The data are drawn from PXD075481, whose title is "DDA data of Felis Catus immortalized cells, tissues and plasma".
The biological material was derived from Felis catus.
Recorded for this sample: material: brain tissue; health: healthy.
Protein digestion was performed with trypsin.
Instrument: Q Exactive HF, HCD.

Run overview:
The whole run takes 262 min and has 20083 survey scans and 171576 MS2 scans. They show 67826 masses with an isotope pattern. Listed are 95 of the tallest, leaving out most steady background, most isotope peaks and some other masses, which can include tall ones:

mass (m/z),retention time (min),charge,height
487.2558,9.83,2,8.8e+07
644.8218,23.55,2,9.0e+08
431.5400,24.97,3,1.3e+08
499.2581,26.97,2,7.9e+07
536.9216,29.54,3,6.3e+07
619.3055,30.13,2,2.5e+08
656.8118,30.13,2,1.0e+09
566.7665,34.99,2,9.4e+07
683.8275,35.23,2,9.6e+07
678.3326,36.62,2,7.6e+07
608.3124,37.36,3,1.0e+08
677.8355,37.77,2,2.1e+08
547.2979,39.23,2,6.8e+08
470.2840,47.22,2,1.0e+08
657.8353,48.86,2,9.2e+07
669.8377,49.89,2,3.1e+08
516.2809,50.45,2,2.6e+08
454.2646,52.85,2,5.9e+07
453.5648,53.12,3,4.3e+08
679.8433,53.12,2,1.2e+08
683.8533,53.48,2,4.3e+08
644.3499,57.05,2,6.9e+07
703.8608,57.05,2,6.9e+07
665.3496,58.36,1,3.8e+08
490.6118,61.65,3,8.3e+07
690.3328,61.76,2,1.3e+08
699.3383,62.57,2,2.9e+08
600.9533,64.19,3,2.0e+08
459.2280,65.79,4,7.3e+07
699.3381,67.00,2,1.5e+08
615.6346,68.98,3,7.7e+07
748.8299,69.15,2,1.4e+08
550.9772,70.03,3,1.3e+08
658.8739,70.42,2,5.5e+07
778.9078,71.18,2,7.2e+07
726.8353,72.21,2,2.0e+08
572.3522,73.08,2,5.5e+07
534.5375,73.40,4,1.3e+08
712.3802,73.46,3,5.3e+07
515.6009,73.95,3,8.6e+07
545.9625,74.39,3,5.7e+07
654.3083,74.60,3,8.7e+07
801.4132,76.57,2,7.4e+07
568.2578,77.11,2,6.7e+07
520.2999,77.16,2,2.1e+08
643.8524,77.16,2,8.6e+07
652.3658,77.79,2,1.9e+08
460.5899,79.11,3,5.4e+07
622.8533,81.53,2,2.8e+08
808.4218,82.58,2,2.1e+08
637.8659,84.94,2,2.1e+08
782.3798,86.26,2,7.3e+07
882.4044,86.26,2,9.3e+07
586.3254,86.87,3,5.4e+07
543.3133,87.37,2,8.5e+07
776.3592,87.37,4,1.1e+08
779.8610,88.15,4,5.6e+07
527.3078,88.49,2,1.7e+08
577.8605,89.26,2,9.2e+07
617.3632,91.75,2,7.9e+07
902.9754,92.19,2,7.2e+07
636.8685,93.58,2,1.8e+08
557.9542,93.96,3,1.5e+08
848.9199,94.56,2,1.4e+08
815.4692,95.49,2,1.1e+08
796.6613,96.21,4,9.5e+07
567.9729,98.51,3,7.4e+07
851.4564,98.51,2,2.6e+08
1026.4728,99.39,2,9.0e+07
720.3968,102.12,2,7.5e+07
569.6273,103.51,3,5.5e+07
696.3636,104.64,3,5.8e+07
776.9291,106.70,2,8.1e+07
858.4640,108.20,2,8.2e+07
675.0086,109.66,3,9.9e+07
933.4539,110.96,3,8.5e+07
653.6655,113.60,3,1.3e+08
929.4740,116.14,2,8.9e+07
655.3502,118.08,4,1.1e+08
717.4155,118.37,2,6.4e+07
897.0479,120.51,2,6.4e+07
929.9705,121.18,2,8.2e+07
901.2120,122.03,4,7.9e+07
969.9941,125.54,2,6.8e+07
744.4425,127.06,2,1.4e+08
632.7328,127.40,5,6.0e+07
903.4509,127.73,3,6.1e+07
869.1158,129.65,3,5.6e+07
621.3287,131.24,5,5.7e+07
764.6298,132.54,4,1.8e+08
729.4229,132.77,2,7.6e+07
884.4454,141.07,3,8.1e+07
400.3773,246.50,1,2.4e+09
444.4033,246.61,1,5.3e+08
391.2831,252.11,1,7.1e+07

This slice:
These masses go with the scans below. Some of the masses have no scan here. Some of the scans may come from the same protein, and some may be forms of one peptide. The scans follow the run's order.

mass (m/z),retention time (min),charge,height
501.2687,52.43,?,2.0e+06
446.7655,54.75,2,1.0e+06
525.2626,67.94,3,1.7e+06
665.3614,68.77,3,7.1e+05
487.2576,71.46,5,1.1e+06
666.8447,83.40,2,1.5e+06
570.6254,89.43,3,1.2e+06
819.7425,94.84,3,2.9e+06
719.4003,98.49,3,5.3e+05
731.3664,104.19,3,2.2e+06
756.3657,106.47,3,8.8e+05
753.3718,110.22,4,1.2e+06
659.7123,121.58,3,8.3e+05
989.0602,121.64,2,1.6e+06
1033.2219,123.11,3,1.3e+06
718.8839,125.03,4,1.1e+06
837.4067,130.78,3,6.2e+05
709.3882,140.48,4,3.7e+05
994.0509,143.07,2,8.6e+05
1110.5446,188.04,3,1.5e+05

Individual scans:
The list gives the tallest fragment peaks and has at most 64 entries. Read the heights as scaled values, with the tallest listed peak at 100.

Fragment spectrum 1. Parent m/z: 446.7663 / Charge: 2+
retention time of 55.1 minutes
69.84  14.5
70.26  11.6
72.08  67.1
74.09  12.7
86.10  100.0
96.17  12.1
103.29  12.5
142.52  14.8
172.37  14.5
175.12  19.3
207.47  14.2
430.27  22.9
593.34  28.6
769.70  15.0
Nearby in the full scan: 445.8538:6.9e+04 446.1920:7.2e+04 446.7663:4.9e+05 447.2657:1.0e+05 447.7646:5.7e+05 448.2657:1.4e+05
Peaks accounted for: y1 +R (175.12); y4 +AAL (430.27); y5 +Y (593.34); immonium V (72.08); immonium L/I (86.10)
Hits:
1. LSVYAALR (0.90)
Source protein: Plectin (PYGM, A0ABI7VTX6)

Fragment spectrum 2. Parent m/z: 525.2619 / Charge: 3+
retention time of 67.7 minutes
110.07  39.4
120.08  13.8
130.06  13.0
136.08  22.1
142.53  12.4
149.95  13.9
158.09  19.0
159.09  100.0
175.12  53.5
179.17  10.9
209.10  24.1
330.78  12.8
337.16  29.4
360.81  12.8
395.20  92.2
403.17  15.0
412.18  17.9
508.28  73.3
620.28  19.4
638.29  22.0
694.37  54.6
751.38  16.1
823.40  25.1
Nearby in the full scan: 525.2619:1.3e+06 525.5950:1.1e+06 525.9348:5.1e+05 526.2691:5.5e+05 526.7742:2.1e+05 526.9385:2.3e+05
Peaks accounted for: y1 +R (175.12); y3 +GY (395.20); y4 +L (508.28); y5 +W (694.37); y6 +E (823.40); b2 +AH (209.10); b3 +Q (337.16); b6 +ATE (638.29); b7 +I (751.38); y1-NH3 (158.09); b6-H2O (620.28); immonium H (110.07); immonium Y (136.08); immonium W (159.09)
Hits:
1. AHQATEIEWLGYR (0.99)
Source protein: Ermin (CYTIP, A0ABI7Y5G6)

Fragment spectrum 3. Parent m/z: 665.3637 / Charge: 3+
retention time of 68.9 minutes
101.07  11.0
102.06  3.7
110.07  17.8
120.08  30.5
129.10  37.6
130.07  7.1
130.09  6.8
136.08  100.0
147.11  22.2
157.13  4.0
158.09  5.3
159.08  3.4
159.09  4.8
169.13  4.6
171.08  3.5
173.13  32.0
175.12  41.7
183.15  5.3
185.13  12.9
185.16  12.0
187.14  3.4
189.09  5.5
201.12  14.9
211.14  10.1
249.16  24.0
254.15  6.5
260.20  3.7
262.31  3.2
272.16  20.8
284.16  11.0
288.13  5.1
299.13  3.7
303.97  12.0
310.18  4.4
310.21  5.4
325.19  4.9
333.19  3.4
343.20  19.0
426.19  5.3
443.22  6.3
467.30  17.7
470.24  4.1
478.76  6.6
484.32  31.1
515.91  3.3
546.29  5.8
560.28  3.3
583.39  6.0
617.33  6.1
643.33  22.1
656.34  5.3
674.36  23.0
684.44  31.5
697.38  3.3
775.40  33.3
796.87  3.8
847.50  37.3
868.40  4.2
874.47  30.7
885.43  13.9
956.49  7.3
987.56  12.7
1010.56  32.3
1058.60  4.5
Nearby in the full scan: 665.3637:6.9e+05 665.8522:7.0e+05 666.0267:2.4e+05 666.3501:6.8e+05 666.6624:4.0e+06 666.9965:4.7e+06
Peaks accounted for: y1 +R (175.12); y4 +PLV (484.32); y5 +V (583.39); y6 +T (684.44); y7 +Y (847.50); y8 +Y (1010.56); b5 (643.33); b7 +QN (885.43); b7++ (443.22); y1-NH3 (158.09); y4-NH3 (467.30); b7-NH3 (868.40); VPL internal (310.21); immonium Q (101.07); immonium Y (136.08); immonium W (159.09)
Hits:
1. KRGWDQNVYYTVPLVR (0.99)
Source protein: NIPSNAP domain-containing protein (NIPSNAP1, A0ABI7ZCK1)

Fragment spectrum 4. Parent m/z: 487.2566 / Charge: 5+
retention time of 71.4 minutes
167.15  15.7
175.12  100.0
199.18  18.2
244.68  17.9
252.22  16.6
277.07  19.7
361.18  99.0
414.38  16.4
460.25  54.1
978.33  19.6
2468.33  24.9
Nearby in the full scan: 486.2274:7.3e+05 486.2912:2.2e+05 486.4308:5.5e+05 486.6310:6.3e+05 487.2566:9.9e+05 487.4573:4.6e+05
Peaks accounted for: y1 +R (175.12); y3 +AD (361.18); y4 +V (460.25); a2 (199.18)
Hits:
1. LLHGMKDDIVPWHTSIQVADR with an M+1 precursor (0.60)
Source protein: Palmitoyl-protein thioesterase ABHD10, mitochondrial (ABHD10, A0ABI7XEW4), if the peptide is right

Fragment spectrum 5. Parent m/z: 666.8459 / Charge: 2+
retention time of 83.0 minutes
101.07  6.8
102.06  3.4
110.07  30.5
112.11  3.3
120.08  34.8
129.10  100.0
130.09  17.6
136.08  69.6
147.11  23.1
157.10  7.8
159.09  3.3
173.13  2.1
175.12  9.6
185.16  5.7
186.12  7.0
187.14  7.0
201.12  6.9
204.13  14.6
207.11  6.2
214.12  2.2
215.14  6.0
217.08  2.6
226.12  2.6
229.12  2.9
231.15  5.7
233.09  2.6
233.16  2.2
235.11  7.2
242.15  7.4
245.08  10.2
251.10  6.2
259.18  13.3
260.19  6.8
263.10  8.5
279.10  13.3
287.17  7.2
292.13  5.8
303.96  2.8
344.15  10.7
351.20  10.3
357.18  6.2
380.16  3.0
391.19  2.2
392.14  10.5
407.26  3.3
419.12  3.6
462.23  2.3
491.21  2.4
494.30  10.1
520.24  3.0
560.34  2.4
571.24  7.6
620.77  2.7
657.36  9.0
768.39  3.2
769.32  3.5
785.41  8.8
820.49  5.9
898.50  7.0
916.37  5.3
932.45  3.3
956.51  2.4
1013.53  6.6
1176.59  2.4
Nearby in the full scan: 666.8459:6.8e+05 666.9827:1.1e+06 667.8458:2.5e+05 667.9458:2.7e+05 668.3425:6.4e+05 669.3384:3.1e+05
Peaks accounted for: y1 +K (147.11); y2 +I (260.19); y3 +F (407.26); y4 +S (494.30); y5 +Y (657.36); y6 +Q (785.41); y7 +I (898.50); y8 +D (1013.53); y9 +Y (1176.59); b2 +GV (157.10); y1-NH3 (130.09); y6-NH3 (768.39); a2 (129.10); DI-CO internal (201.12); SF-CO internal (207.11); DI internal (229.12); YS-H2O internal (233.09); SF internal (235.11); IQ internal (242.15); YS internal (251.10); YD internal (279.10); QY internal (292.13); DIQ internal (357.18); YDIQ internal (520.24); immonium Q (101.07); immonium F (120.08); immonium Y (136.08)
Hits:
1. GVYDIQYSFIK (0.99)
Source protein: Palmitoyl-protein thioesterase ABHD10, mitochondrial (ABHD10, A0ABI7XEW4)

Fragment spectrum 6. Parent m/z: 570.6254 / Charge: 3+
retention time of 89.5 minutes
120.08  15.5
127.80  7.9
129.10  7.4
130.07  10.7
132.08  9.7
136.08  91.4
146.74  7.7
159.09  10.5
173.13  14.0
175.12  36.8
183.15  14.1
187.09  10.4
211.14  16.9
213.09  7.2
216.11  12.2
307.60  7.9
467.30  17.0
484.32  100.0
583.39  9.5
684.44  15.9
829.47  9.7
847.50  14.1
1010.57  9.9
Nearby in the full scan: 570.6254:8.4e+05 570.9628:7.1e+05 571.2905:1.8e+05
Relative to scan 3, this peptide measures about 284.21 Da lighter. Shared peaks include scan 3's y1, y4, y5, y6, y7 and y8.
Peaks accounted for: y1 +R (175.12); y4 +PLV (484.32); y5 +V (583.39); y6 +T (684.44); y7 +Y (847.50); y8 +Y (1010.57); y4-NH3 (467.30); a2 (216.11); PL-CO internal (183.15); PL internal (211.14); immonium Y (136.08); immonium W (159.09)
Hits:
1. GWDQNVYYTVPLVR (0.90)
Source protein: NIPSNAP domain-containing protein (NIPSNAP1, A0ABI7ZCK1)

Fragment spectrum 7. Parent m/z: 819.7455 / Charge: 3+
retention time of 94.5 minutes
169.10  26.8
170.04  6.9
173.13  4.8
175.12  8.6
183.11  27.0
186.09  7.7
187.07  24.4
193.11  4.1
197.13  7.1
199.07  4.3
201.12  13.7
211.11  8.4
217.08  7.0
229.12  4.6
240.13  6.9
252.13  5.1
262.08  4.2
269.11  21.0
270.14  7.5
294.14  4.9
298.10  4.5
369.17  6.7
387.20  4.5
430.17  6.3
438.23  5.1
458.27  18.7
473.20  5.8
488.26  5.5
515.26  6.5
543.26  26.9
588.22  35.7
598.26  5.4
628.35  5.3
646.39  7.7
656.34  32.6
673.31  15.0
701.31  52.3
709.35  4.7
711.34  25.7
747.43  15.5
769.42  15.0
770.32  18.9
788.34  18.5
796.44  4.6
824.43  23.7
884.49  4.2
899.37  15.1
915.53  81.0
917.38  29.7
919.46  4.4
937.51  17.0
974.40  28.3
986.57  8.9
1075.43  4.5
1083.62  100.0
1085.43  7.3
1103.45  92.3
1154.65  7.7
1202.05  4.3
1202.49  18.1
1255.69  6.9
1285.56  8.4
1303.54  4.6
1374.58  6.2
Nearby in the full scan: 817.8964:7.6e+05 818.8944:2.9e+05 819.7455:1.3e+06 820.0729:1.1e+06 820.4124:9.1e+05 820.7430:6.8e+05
Peaks accounted for: y5 (646.39); y6 +T (747.43); y8 +PA (915.53); y8++ (458.27); y9 +A (986.57); y10 +P (1083.62); y11 +A (1154.65); y12 +T (1255.69); y12++ (628.35); b2 +HM (269.11); b4 +GF (473.20); b5 +D (588.22); b6 +I (701.31); b7 +S (788.34); b8 +E (917.38); b9 +G (974.40); b10 +E (1103.45); b12 +VT (1303.54); b13 +A (1374.58); b7-H2O (770.32); b8-H2O (899.37); b10-H2O (1085.43); b12-H2O (1285.56); a6 (673.31); AP internal (169.10); IS-CO internal (173.13); IS-H2O internal (183.11); EG internal (187.07); SE-H2O internal (199.07); IS internal (201.12); SE internal (217.08); DI internal (229.12); APA internal (240.13); TAP-H2O internal (252.13); TAP internal (270.14); C(+57.02)LI internal (387.20); PATC(+57.02) internal (430.17); PAPAT internal (438.23); TC(+57.02)LI internal (488.26); PATC(+57.02)L internal (543.26); PAPATC(+57.02) internal (598.26); PATC(+57.02)LI internal (656.34)
Hits:
1. HMGFDISEGEVTAPAPATC(+57.02)LILK (0.99)
Source protein: Phospholysine phosphohistidine inorganic pyrophosphate phosphatase (LHPP, A0ABI7WPR4)

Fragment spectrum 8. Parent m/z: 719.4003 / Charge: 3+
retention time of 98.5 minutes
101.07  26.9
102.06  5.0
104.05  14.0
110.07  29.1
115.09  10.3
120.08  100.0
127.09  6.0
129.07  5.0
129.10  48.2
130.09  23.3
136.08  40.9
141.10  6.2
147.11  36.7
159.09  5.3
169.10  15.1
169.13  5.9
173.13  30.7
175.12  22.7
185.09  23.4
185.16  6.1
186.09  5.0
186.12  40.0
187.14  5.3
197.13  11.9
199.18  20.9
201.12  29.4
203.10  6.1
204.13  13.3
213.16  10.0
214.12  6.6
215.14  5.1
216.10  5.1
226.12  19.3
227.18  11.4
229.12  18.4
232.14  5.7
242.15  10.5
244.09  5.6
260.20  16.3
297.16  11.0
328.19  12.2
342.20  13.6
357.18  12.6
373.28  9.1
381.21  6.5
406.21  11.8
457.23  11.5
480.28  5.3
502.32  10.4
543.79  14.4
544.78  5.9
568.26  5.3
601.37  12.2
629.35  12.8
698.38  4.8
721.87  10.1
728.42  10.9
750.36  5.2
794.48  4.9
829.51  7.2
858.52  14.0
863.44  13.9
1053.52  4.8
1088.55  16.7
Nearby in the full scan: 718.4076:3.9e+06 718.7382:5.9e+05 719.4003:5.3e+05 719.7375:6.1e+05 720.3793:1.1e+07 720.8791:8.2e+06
Peaks accounted for: y1 +K (147.11); y2 +L (260.20); y3 +I (373.28); y3++ (187.14); y4 +E (502.32); y7 +DIV (829.51); b2 +LL (227.18); b5 +QHH (629.35); b6 +V (728.42); b9++ +TEQ (543.79); b12++ +LQD (721.87); y1-H2O (129.10); y1-NH3 (130.09); a2 (199.18); DIV internal (328.19); IVE internal (342.20); LQD internal (357.18); DIVE internal (457.23); immonium Q (101.07); immonium E (102.06); immonium H (110.07)
Hits:
1. LLQHHVTEQLQDIVEILK (0.99)
Source protein: PPM-type phosphatase domain-containing protein (PPM1H, A0ABI7XNA8)

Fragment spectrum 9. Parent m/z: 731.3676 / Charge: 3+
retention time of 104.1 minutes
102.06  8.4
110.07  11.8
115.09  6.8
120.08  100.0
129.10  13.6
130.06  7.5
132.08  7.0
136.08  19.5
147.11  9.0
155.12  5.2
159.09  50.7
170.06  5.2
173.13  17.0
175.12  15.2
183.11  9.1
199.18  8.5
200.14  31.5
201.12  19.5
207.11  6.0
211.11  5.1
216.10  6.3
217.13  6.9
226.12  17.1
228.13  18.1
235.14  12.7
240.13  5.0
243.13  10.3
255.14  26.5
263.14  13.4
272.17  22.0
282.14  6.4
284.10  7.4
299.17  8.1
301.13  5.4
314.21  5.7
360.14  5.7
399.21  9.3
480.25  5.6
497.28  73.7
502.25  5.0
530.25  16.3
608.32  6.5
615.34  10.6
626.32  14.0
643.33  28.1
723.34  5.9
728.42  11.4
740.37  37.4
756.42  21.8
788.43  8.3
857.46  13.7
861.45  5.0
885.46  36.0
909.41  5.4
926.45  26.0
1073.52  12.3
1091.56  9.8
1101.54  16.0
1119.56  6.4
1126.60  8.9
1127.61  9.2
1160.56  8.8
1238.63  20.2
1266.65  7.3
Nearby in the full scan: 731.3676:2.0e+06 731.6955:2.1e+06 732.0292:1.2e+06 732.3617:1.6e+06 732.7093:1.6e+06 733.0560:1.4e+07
Peaks accounted for: y1 +R (175.12); y2 +P (272.17); y4 +PQ (497.28); y5 +E (626.32); y6 +N (740.37); y7 +W (926.45); y8 +F (1073.52); b3 +RNQ (399.21); b4 +M (530.25); b5 +L (643.33); b6 +L (756.42); b7 +E (885.46); b9 +FS (1119.56); y2-NH3 (255.14); y4-NH3 (480.25); y6-NH3 (723.34); y7-NH3 (909.41); b9-H2O (1101.54); a5 (615.34); a6 (728.42); a7 (857.46); a9 (1091.56); PQ internal (226.12); LE internal (243.13); WN internal (301.13); immonium E (102.06); immonium F (120.08); immonium W (159.09)
Hits:
1. RNQMLLEFSFWNEPQPR (0.99)
Source protein: NIPSNAP domain-containing protein (NIPSNAP1, A0ABI7ZCK1)

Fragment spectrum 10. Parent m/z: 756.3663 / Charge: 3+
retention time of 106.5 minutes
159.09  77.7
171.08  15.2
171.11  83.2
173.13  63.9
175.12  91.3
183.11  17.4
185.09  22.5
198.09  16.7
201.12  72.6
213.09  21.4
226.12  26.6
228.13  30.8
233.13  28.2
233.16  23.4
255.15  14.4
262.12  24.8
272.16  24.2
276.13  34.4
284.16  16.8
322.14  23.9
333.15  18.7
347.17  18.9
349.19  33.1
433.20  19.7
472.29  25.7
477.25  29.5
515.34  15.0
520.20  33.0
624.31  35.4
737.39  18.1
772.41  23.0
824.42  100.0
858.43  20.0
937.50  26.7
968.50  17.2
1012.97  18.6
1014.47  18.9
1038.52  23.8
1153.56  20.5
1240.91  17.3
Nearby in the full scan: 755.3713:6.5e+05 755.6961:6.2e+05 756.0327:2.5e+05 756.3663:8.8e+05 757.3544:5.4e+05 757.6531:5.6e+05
Peaks accounted for: y3 +AMK (349.19); y4 +Q (477.25); y5 +F (624.31); y6 +L (737.39); y7 +S (824.42); y8 +I (937.50); y10 +DT (1153.56); b2 +AV (171.11); b3 +T (272.16); TGY internal (322.14); FQA internal (347.17); PYSGD internal (520.20)
Hits:
1. AVTGYTDPYSGDTISLFQAMK with an M+2 precursor (0.90)
Source protein: Plectin (PYGM, A0ABI7VTX6)

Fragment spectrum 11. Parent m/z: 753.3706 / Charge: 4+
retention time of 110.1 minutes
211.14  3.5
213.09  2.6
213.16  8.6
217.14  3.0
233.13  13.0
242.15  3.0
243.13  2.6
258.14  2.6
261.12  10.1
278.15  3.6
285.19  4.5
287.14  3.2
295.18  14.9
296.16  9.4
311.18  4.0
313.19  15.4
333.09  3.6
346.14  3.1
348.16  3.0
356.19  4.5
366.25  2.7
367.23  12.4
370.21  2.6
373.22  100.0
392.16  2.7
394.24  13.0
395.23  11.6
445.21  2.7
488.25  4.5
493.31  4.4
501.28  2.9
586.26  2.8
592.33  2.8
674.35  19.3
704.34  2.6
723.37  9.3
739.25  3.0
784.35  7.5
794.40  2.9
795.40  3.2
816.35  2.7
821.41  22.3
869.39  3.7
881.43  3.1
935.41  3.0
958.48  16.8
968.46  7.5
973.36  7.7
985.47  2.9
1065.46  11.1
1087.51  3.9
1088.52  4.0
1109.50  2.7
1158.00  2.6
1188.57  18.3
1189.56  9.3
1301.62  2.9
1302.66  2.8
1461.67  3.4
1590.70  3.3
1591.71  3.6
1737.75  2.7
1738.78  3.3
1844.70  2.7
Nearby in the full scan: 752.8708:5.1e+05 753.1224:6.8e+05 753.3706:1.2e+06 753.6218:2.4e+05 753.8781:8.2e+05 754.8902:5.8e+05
Peaks accounted for: y3 +PTR (373.22); y4 +D (488.25); y6 +SV (674.35); y7 +F (821.41); y8 +H (958.48); y9 +E (1087.51); y10 +T (1188.57); y12 +C(+57.02)I (1461.67); y13 +E (1590.70); y14++ +F (869.39); b3 +QAL (313.19); y3-NH3 (356.19); b3-H2O (295.18); b3-NH3 (296.16); b4-H2O (394.24); b4-NH3 (395.23); b5-H2O (493.31); a3 (285.19); DP internal (213.09); LV internal (213.16); PY-CO internal (233.13); PY internal (261.12); SPY internal (348.16); GKPS internal (370.21); PYM internal (392.16); PSPY internal (445.21); y13 iso1 (1591.71)
Hits:
1. QALVVGKPSPYMFEC(+57.02)ITEHFSVDPTR with an M+2 precursor (0.90)
Source protein: Pyridoxal phosphatase (PDXP, A0ABI8A1X9)

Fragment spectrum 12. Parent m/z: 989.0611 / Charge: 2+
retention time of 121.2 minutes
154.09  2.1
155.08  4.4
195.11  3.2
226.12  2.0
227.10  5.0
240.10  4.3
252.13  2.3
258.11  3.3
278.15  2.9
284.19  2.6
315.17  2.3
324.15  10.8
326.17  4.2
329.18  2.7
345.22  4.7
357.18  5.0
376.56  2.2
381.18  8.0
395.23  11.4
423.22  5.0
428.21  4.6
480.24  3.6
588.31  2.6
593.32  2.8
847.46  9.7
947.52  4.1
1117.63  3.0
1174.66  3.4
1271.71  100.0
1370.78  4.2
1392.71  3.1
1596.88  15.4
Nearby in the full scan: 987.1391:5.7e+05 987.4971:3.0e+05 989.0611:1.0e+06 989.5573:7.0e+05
Peaks accounted for: y3 +GLR (345.22); y6 +GGE (588.31); y9 +FVL (947.52); y11 +AV (1117.63); y12 +G (1174.66); y13 +P (1271.71); y14 +V (1370.78); y16 +PE (1596.88); y17++ +P (847.46); b3 +LLG (284.19); GP internal (155.08); PP internal (195.11); PGA internal (226.12); PE internal (227.10); GPP internal (252.13); PPE internal (324.15); PEV internal (326.17); LGGE internal (357.18); GPPE internal (381.18); PPEV internal (423.22); PEVPG internal (480.24)
Hits:
1. LLGPPEVPGAVFVLGGEGLR (0.90)
Source protein: Pyridoxal phosphatase (PDXP, A0ABI8A1X9)

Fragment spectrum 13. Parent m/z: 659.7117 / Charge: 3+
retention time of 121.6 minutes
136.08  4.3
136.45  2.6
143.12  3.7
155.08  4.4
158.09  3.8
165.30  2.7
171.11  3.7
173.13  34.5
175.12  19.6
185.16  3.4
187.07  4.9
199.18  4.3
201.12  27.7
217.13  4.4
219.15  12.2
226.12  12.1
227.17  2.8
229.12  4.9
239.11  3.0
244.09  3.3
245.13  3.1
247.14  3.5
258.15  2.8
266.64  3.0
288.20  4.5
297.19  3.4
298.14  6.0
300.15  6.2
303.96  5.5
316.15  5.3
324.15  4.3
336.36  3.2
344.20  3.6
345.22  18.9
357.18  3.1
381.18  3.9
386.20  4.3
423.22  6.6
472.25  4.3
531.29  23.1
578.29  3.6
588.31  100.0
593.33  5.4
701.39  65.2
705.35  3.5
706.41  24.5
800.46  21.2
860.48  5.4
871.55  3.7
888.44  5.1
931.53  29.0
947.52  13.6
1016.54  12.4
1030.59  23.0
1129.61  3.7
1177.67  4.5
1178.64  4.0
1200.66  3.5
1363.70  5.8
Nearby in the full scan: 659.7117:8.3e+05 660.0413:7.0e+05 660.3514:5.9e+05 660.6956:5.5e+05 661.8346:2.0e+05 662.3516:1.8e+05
Same neutral mass as scan 12, at another charge and at about the same time. Shared peaks include scan 12's y3, y6 and y9.
Peaks accounted for: y1 +R (175.12); y2 +L (288.20); y3 +G (345.22); y5 +GE (531.29); y6 +G (588.31); y7 +L (701.39); y8 +V (800.46); y9 +F (947.52); b2 +LL (227.17); b7 (706.41); b9 +PG (860.48); b10 +A (931.53); b11 +V (1030.59); b12 +F (1177.67); y1-NH3 (158.09); a2 (199.18); LG-CO internal (143.12); GP internal (155.08); LG internal (171.11); GE internal (187.07); EV-CO internal (201.12); VF-CO internal (219.15); PGA internal (226.12); EV internal (229.12); GGE internal (244.09); VF internal (247.14); EGL internal (300.15); PPE internal (324.15); LGGE internal (357.18); GPPE internal (381.18); PPEV internal (423.22); PGAVF internal (472.25)
Hits:
1. LLGPPEVPGAVFVLGGEGLR (0.99)
Source protein: Pyridoxal phosphatase (PDXP, A0ABI8A1X9)

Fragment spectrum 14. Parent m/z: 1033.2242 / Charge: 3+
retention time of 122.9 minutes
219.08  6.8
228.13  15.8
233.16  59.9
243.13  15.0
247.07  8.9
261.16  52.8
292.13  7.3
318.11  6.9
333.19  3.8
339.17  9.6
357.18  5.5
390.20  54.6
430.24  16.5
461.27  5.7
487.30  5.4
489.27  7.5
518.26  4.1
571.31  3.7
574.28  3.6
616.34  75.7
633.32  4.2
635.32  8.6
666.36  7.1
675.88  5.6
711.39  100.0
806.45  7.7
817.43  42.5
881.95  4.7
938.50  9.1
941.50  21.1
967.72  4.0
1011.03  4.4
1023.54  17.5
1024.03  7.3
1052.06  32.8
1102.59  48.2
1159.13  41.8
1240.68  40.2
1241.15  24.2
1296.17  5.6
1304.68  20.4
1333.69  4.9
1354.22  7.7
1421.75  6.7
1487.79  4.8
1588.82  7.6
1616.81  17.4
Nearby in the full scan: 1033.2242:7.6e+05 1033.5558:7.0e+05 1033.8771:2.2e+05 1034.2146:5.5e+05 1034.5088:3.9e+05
Peaks accounted for: y4 (487.30); y5 +E (616.34); y8 +PLD (941.50); y12++ (675.88); y13++ +A (711.39); y15++ +PD (817.43); y16++ +E (881.95); y17++ +I (938.50); y19++ +GL (1023.54); y20++ +G (1052.06); y21++ +T (1102.59); y22++ +L (1159.13); y24++ +QY (1304.68); y25++ +V (1354.22); b2 +FL (261.16); b3 +E (390.20); b4 +V (489.27); b23++ (1241.15); y24-NH3++ (1296.17); a2 (233.16); a4 (461.27); VQ internal (228.13); LE internal (243.13); QY internal (292.13); EVQ-H2O internal (339.17); EVQ internal (357.18)
Hits:
1. FLEVQYLTGGLIEPDAPGRVPLDEALQR with an M+1 precursor (0.99)
Source protein: Plectin (PYGM, A0ABI7VTX6)

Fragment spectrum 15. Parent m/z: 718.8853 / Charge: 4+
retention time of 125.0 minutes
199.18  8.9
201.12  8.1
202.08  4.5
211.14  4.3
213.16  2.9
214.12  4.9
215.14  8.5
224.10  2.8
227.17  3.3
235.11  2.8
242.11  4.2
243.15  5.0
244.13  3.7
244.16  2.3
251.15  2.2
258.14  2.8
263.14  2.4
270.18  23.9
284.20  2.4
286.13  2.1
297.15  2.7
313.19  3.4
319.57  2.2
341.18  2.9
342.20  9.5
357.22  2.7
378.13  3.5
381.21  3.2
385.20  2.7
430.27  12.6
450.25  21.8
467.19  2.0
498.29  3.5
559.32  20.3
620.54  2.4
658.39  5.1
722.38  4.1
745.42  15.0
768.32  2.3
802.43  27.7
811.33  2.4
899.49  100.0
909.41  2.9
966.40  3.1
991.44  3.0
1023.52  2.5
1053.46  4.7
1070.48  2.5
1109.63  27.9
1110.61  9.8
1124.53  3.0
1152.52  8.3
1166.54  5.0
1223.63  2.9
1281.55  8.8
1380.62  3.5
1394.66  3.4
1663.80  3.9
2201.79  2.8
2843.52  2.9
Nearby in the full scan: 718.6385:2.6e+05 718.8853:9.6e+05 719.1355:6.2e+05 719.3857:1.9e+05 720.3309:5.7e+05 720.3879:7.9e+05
Peaks accounted for: y4 (430.27); y5 +E (559.32); y6 +V (658.39); y7 +S (745.42); y8 +G (802.43); y9 +P (899.49); y9++ (450.25); y11 +PI (1109.63); b3 +GVL (270.18); b5 +LD (498.29); b18 (1663.80); LL-CO internal (199.18); IS internal (201.12); PI internal (211.14); VL internal (213.16); GGV internal (214.12); PGS-H2O internal (224.10); LL internal (227.17); PGS internal (242.11); SGV internal (244.13); LH internal (251.15); ISG internal (258.14); PGSV internal (341.18); LLD internal (342.20)
Hits:
1. GVLLDISGVLHDSGEGGGVPIPGSVEALAR with an M+1 precursor (0.90)
Source protein: Phospholysine phosphohistidine inorganic pyrophosphate phosphatase (LHPP, A0ABI7WPR4)

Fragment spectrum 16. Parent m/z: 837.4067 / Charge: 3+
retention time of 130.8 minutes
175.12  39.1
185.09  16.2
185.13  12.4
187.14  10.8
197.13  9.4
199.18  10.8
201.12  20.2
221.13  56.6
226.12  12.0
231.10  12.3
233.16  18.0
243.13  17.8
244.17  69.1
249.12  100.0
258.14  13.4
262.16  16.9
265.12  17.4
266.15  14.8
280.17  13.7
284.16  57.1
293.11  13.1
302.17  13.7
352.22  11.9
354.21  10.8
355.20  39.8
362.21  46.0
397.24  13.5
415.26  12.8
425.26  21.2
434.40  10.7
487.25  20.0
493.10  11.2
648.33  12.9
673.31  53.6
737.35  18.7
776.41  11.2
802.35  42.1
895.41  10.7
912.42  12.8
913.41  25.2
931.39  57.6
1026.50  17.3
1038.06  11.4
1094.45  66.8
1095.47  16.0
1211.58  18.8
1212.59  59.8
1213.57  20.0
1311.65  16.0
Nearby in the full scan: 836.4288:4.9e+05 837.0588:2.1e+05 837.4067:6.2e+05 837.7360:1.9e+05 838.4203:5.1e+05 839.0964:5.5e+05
Peaks accounted for: nothing assigned
Hits: unassigned

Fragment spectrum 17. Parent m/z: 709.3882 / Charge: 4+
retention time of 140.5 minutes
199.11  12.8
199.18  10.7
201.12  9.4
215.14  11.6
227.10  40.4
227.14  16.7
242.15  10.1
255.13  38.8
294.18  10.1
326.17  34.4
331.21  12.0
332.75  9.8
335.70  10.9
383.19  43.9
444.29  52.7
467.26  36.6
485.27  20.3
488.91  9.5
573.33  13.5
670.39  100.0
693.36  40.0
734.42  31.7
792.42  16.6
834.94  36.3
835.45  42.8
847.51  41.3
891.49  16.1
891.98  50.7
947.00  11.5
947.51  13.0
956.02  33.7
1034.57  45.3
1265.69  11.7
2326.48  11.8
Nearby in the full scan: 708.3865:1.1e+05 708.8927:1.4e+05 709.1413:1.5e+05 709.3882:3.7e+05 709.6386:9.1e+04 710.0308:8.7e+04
Peaks accounted for: y3 +GVR (331.21); y4 +L (444.29); y5 +E (573.33); y6 +P (670.39); y6++ (335.70); y15++ (834.94); y16++ +L (891.49); y17++ +Q(+0.98) (956.02); b4 (485.27); y11-NH3 (1265.69); y17-H2O++ (947.00); y17-NH3++ (947.51); b4-H2O (467.26); b6-H2O (693.36); b7-H2O (792.42); PE-CO internal (199.11); LS internal (201.12); PE internal (227.10); VPE internal (326.17); y15++ iso1 (835.45); y16++ iso1 (891.98)
Hits:
1. EQKVPEVLQ(+0.98)LSDALRDDILPELGVR with an M+1 precursor (0.65)
2. EQKVPEVLQLSDALRDDILPELGVR with an M+2 precursor (0.25)
Deamidation and a 13C precursor both add about 1 Da.
Source protein: Cysteine--tRNA ligase, cytoplasmic (CARS1, A0ABI7W6C8)

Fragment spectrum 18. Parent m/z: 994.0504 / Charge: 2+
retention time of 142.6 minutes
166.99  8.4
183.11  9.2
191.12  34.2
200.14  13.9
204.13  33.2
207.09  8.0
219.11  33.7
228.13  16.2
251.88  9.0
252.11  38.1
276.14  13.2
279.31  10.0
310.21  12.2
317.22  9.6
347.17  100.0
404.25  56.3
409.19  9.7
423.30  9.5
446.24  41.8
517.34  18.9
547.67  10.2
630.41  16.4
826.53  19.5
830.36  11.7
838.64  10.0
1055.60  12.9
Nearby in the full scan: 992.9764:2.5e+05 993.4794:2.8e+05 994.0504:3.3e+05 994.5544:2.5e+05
Peaks accounted for: y2 +GK (204.13); y3 +L (317.22); y4 +S (404.25); y5 +I (517.34); y6 +L (630.41); y8 +PV (826.53); y10 +DN (1055.60); b2 +AF (219.11); b3 +Q (347.17); b4 +V (446.24); a2 (191.12); QV-CO internal (200.14); QV internal (228.13); FQ internal (276.14); PVL internal (310.21); PVLI internal (423.30)
Hits:
1. AFQVLMELDNPVLISLGK (0.99)
Source protein: Phospholysine phosphohistidine inorganic pyrophosphate phosphatase (LHPP, A0ABI7WPR4)

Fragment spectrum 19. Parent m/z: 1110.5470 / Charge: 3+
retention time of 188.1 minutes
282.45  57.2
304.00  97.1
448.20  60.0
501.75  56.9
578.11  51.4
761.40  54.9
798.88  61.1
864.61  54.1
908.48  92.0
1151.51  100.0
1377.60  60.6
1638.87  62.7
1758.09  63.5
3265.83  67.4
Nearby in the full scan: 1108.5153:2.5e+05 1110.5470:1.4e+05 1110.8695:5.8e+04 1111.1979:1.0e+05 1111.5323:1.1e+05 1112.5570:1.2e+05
Peaks accounted for: y4 (448.20); y7 +LTV (761.40); y8 +F (908.48); b10 (1151.51)
Hits:
1. KEGDSEFMNIIANEIGSEETLLFLTVGDEK with an M+1 precursor (0.55)
2. KEGDSEFMNIIAN(+0.98)EIGSEETLLFLTVGDEK (0.05)
Deamidation and a 13C precursor both add about 1 Da.
Source protein: Prostaglandin E synthase 3 like (GFM2, A0ABI7WPD0), if the peptide is right

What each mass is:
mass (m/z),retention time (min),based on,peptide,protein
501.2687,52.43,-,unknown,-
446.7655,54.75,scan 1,LSVYAALR,PYGM
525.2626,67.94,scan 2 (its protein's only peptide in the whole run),AHQATEIEWLGYR,CYTIP (rests on one peptide)
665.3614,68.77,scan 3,KRGWDQNVYYTVPLVR,NIPSNAP1
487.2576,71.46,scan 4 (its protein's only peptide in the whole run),LLHGMKDDIVPWHTSIQVADR with an M+1 precursor (uncertain),"ABHD10, if the peptide is right (rests on one peptide)"
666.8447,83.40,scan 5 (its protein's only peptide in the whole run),GVYDIQYSFIK,ABHD10 (rests on one peptide)
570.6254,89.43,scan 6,GWDQNVYYTVPLVR,NIPSNAP1
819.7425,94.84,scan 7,HMGFDISEGEVTAPAPATC(+57.02)LILK,LHPP
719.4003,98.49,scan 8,LLQHHVTEQLQDIVEILK,PPM1H
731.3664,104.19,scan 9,RNQMLLEFSFWNEPQPR,NIPSNAP1
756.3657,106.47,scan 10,AVTGYTDPYSGDTISLFQAMK with an M+2 precursor,PYGM
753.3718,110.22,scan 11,QALVVGKPSPYMFEC(+57.02)ITEHFSVDPTR with an M+2 precursor,PDXP
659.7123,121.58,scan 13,LLGPPEVPGAVFVLGGEGLR,PDXP
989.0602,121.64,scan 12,LLGPPEVPGAVFVLGGEGLR,PDXP
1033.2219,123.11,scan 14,FLEVQYLTGGLIEPDAPGRVPLDEALQR with an M+1 precursor,PYGM
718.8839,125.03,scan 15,GVLLDISGVLHDSGEGGGVPIPGSVEALAR with an M+1 precursor,LHPP
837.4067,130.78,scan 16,unknown,-
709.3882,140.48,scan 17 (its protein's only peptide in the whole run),EQKVPEVLQ(+0.98)LSDALRDDILPELGVR with an M+1 precursor (uncertain),CARS1 (rests on one peptide)
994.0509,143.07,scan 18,AFQVLMELDNPVLISLGK,LHPP
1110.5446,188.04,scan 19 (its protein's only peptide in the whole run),KEGDSEFMNIIANEIGSEETLLFLTVGDEK with an M+1 precursor (uncertain),"GFM2, if the peptide is right (rests on one peptide)"

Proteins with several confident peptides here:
- Scans 1, 10 and 14: 3 peptides of Plectin (PYGM, A0ABI7VTX6). These scans cover residues 3096-3103, 3818-3838 and 4773-4800 of its 4933 residues.
- Scans 3, 6 and 9: 3 peptides of NIPSNAP domain-containing protein (NIPSNAP1, A0ABI7ZCK1). These scans cover residues 209-225 and 299-314 of its 330 residues.
- Scans 7, 15 and 18: 3 peptides of Phospholysine phosphohistidine inorganic pyrophosphate phosphatase (LHPP, A0ABI7WPR4). These scans cover residues 13-42, 70-92 and 138-155 of its 284 residues.
- Scans 11, 12 and 13: 2 peptides of Pyridoxal phosphatase (PDXP, A0ABI8A1X9). These scans cover residues 100-119 and 207-232 of its 296 residues.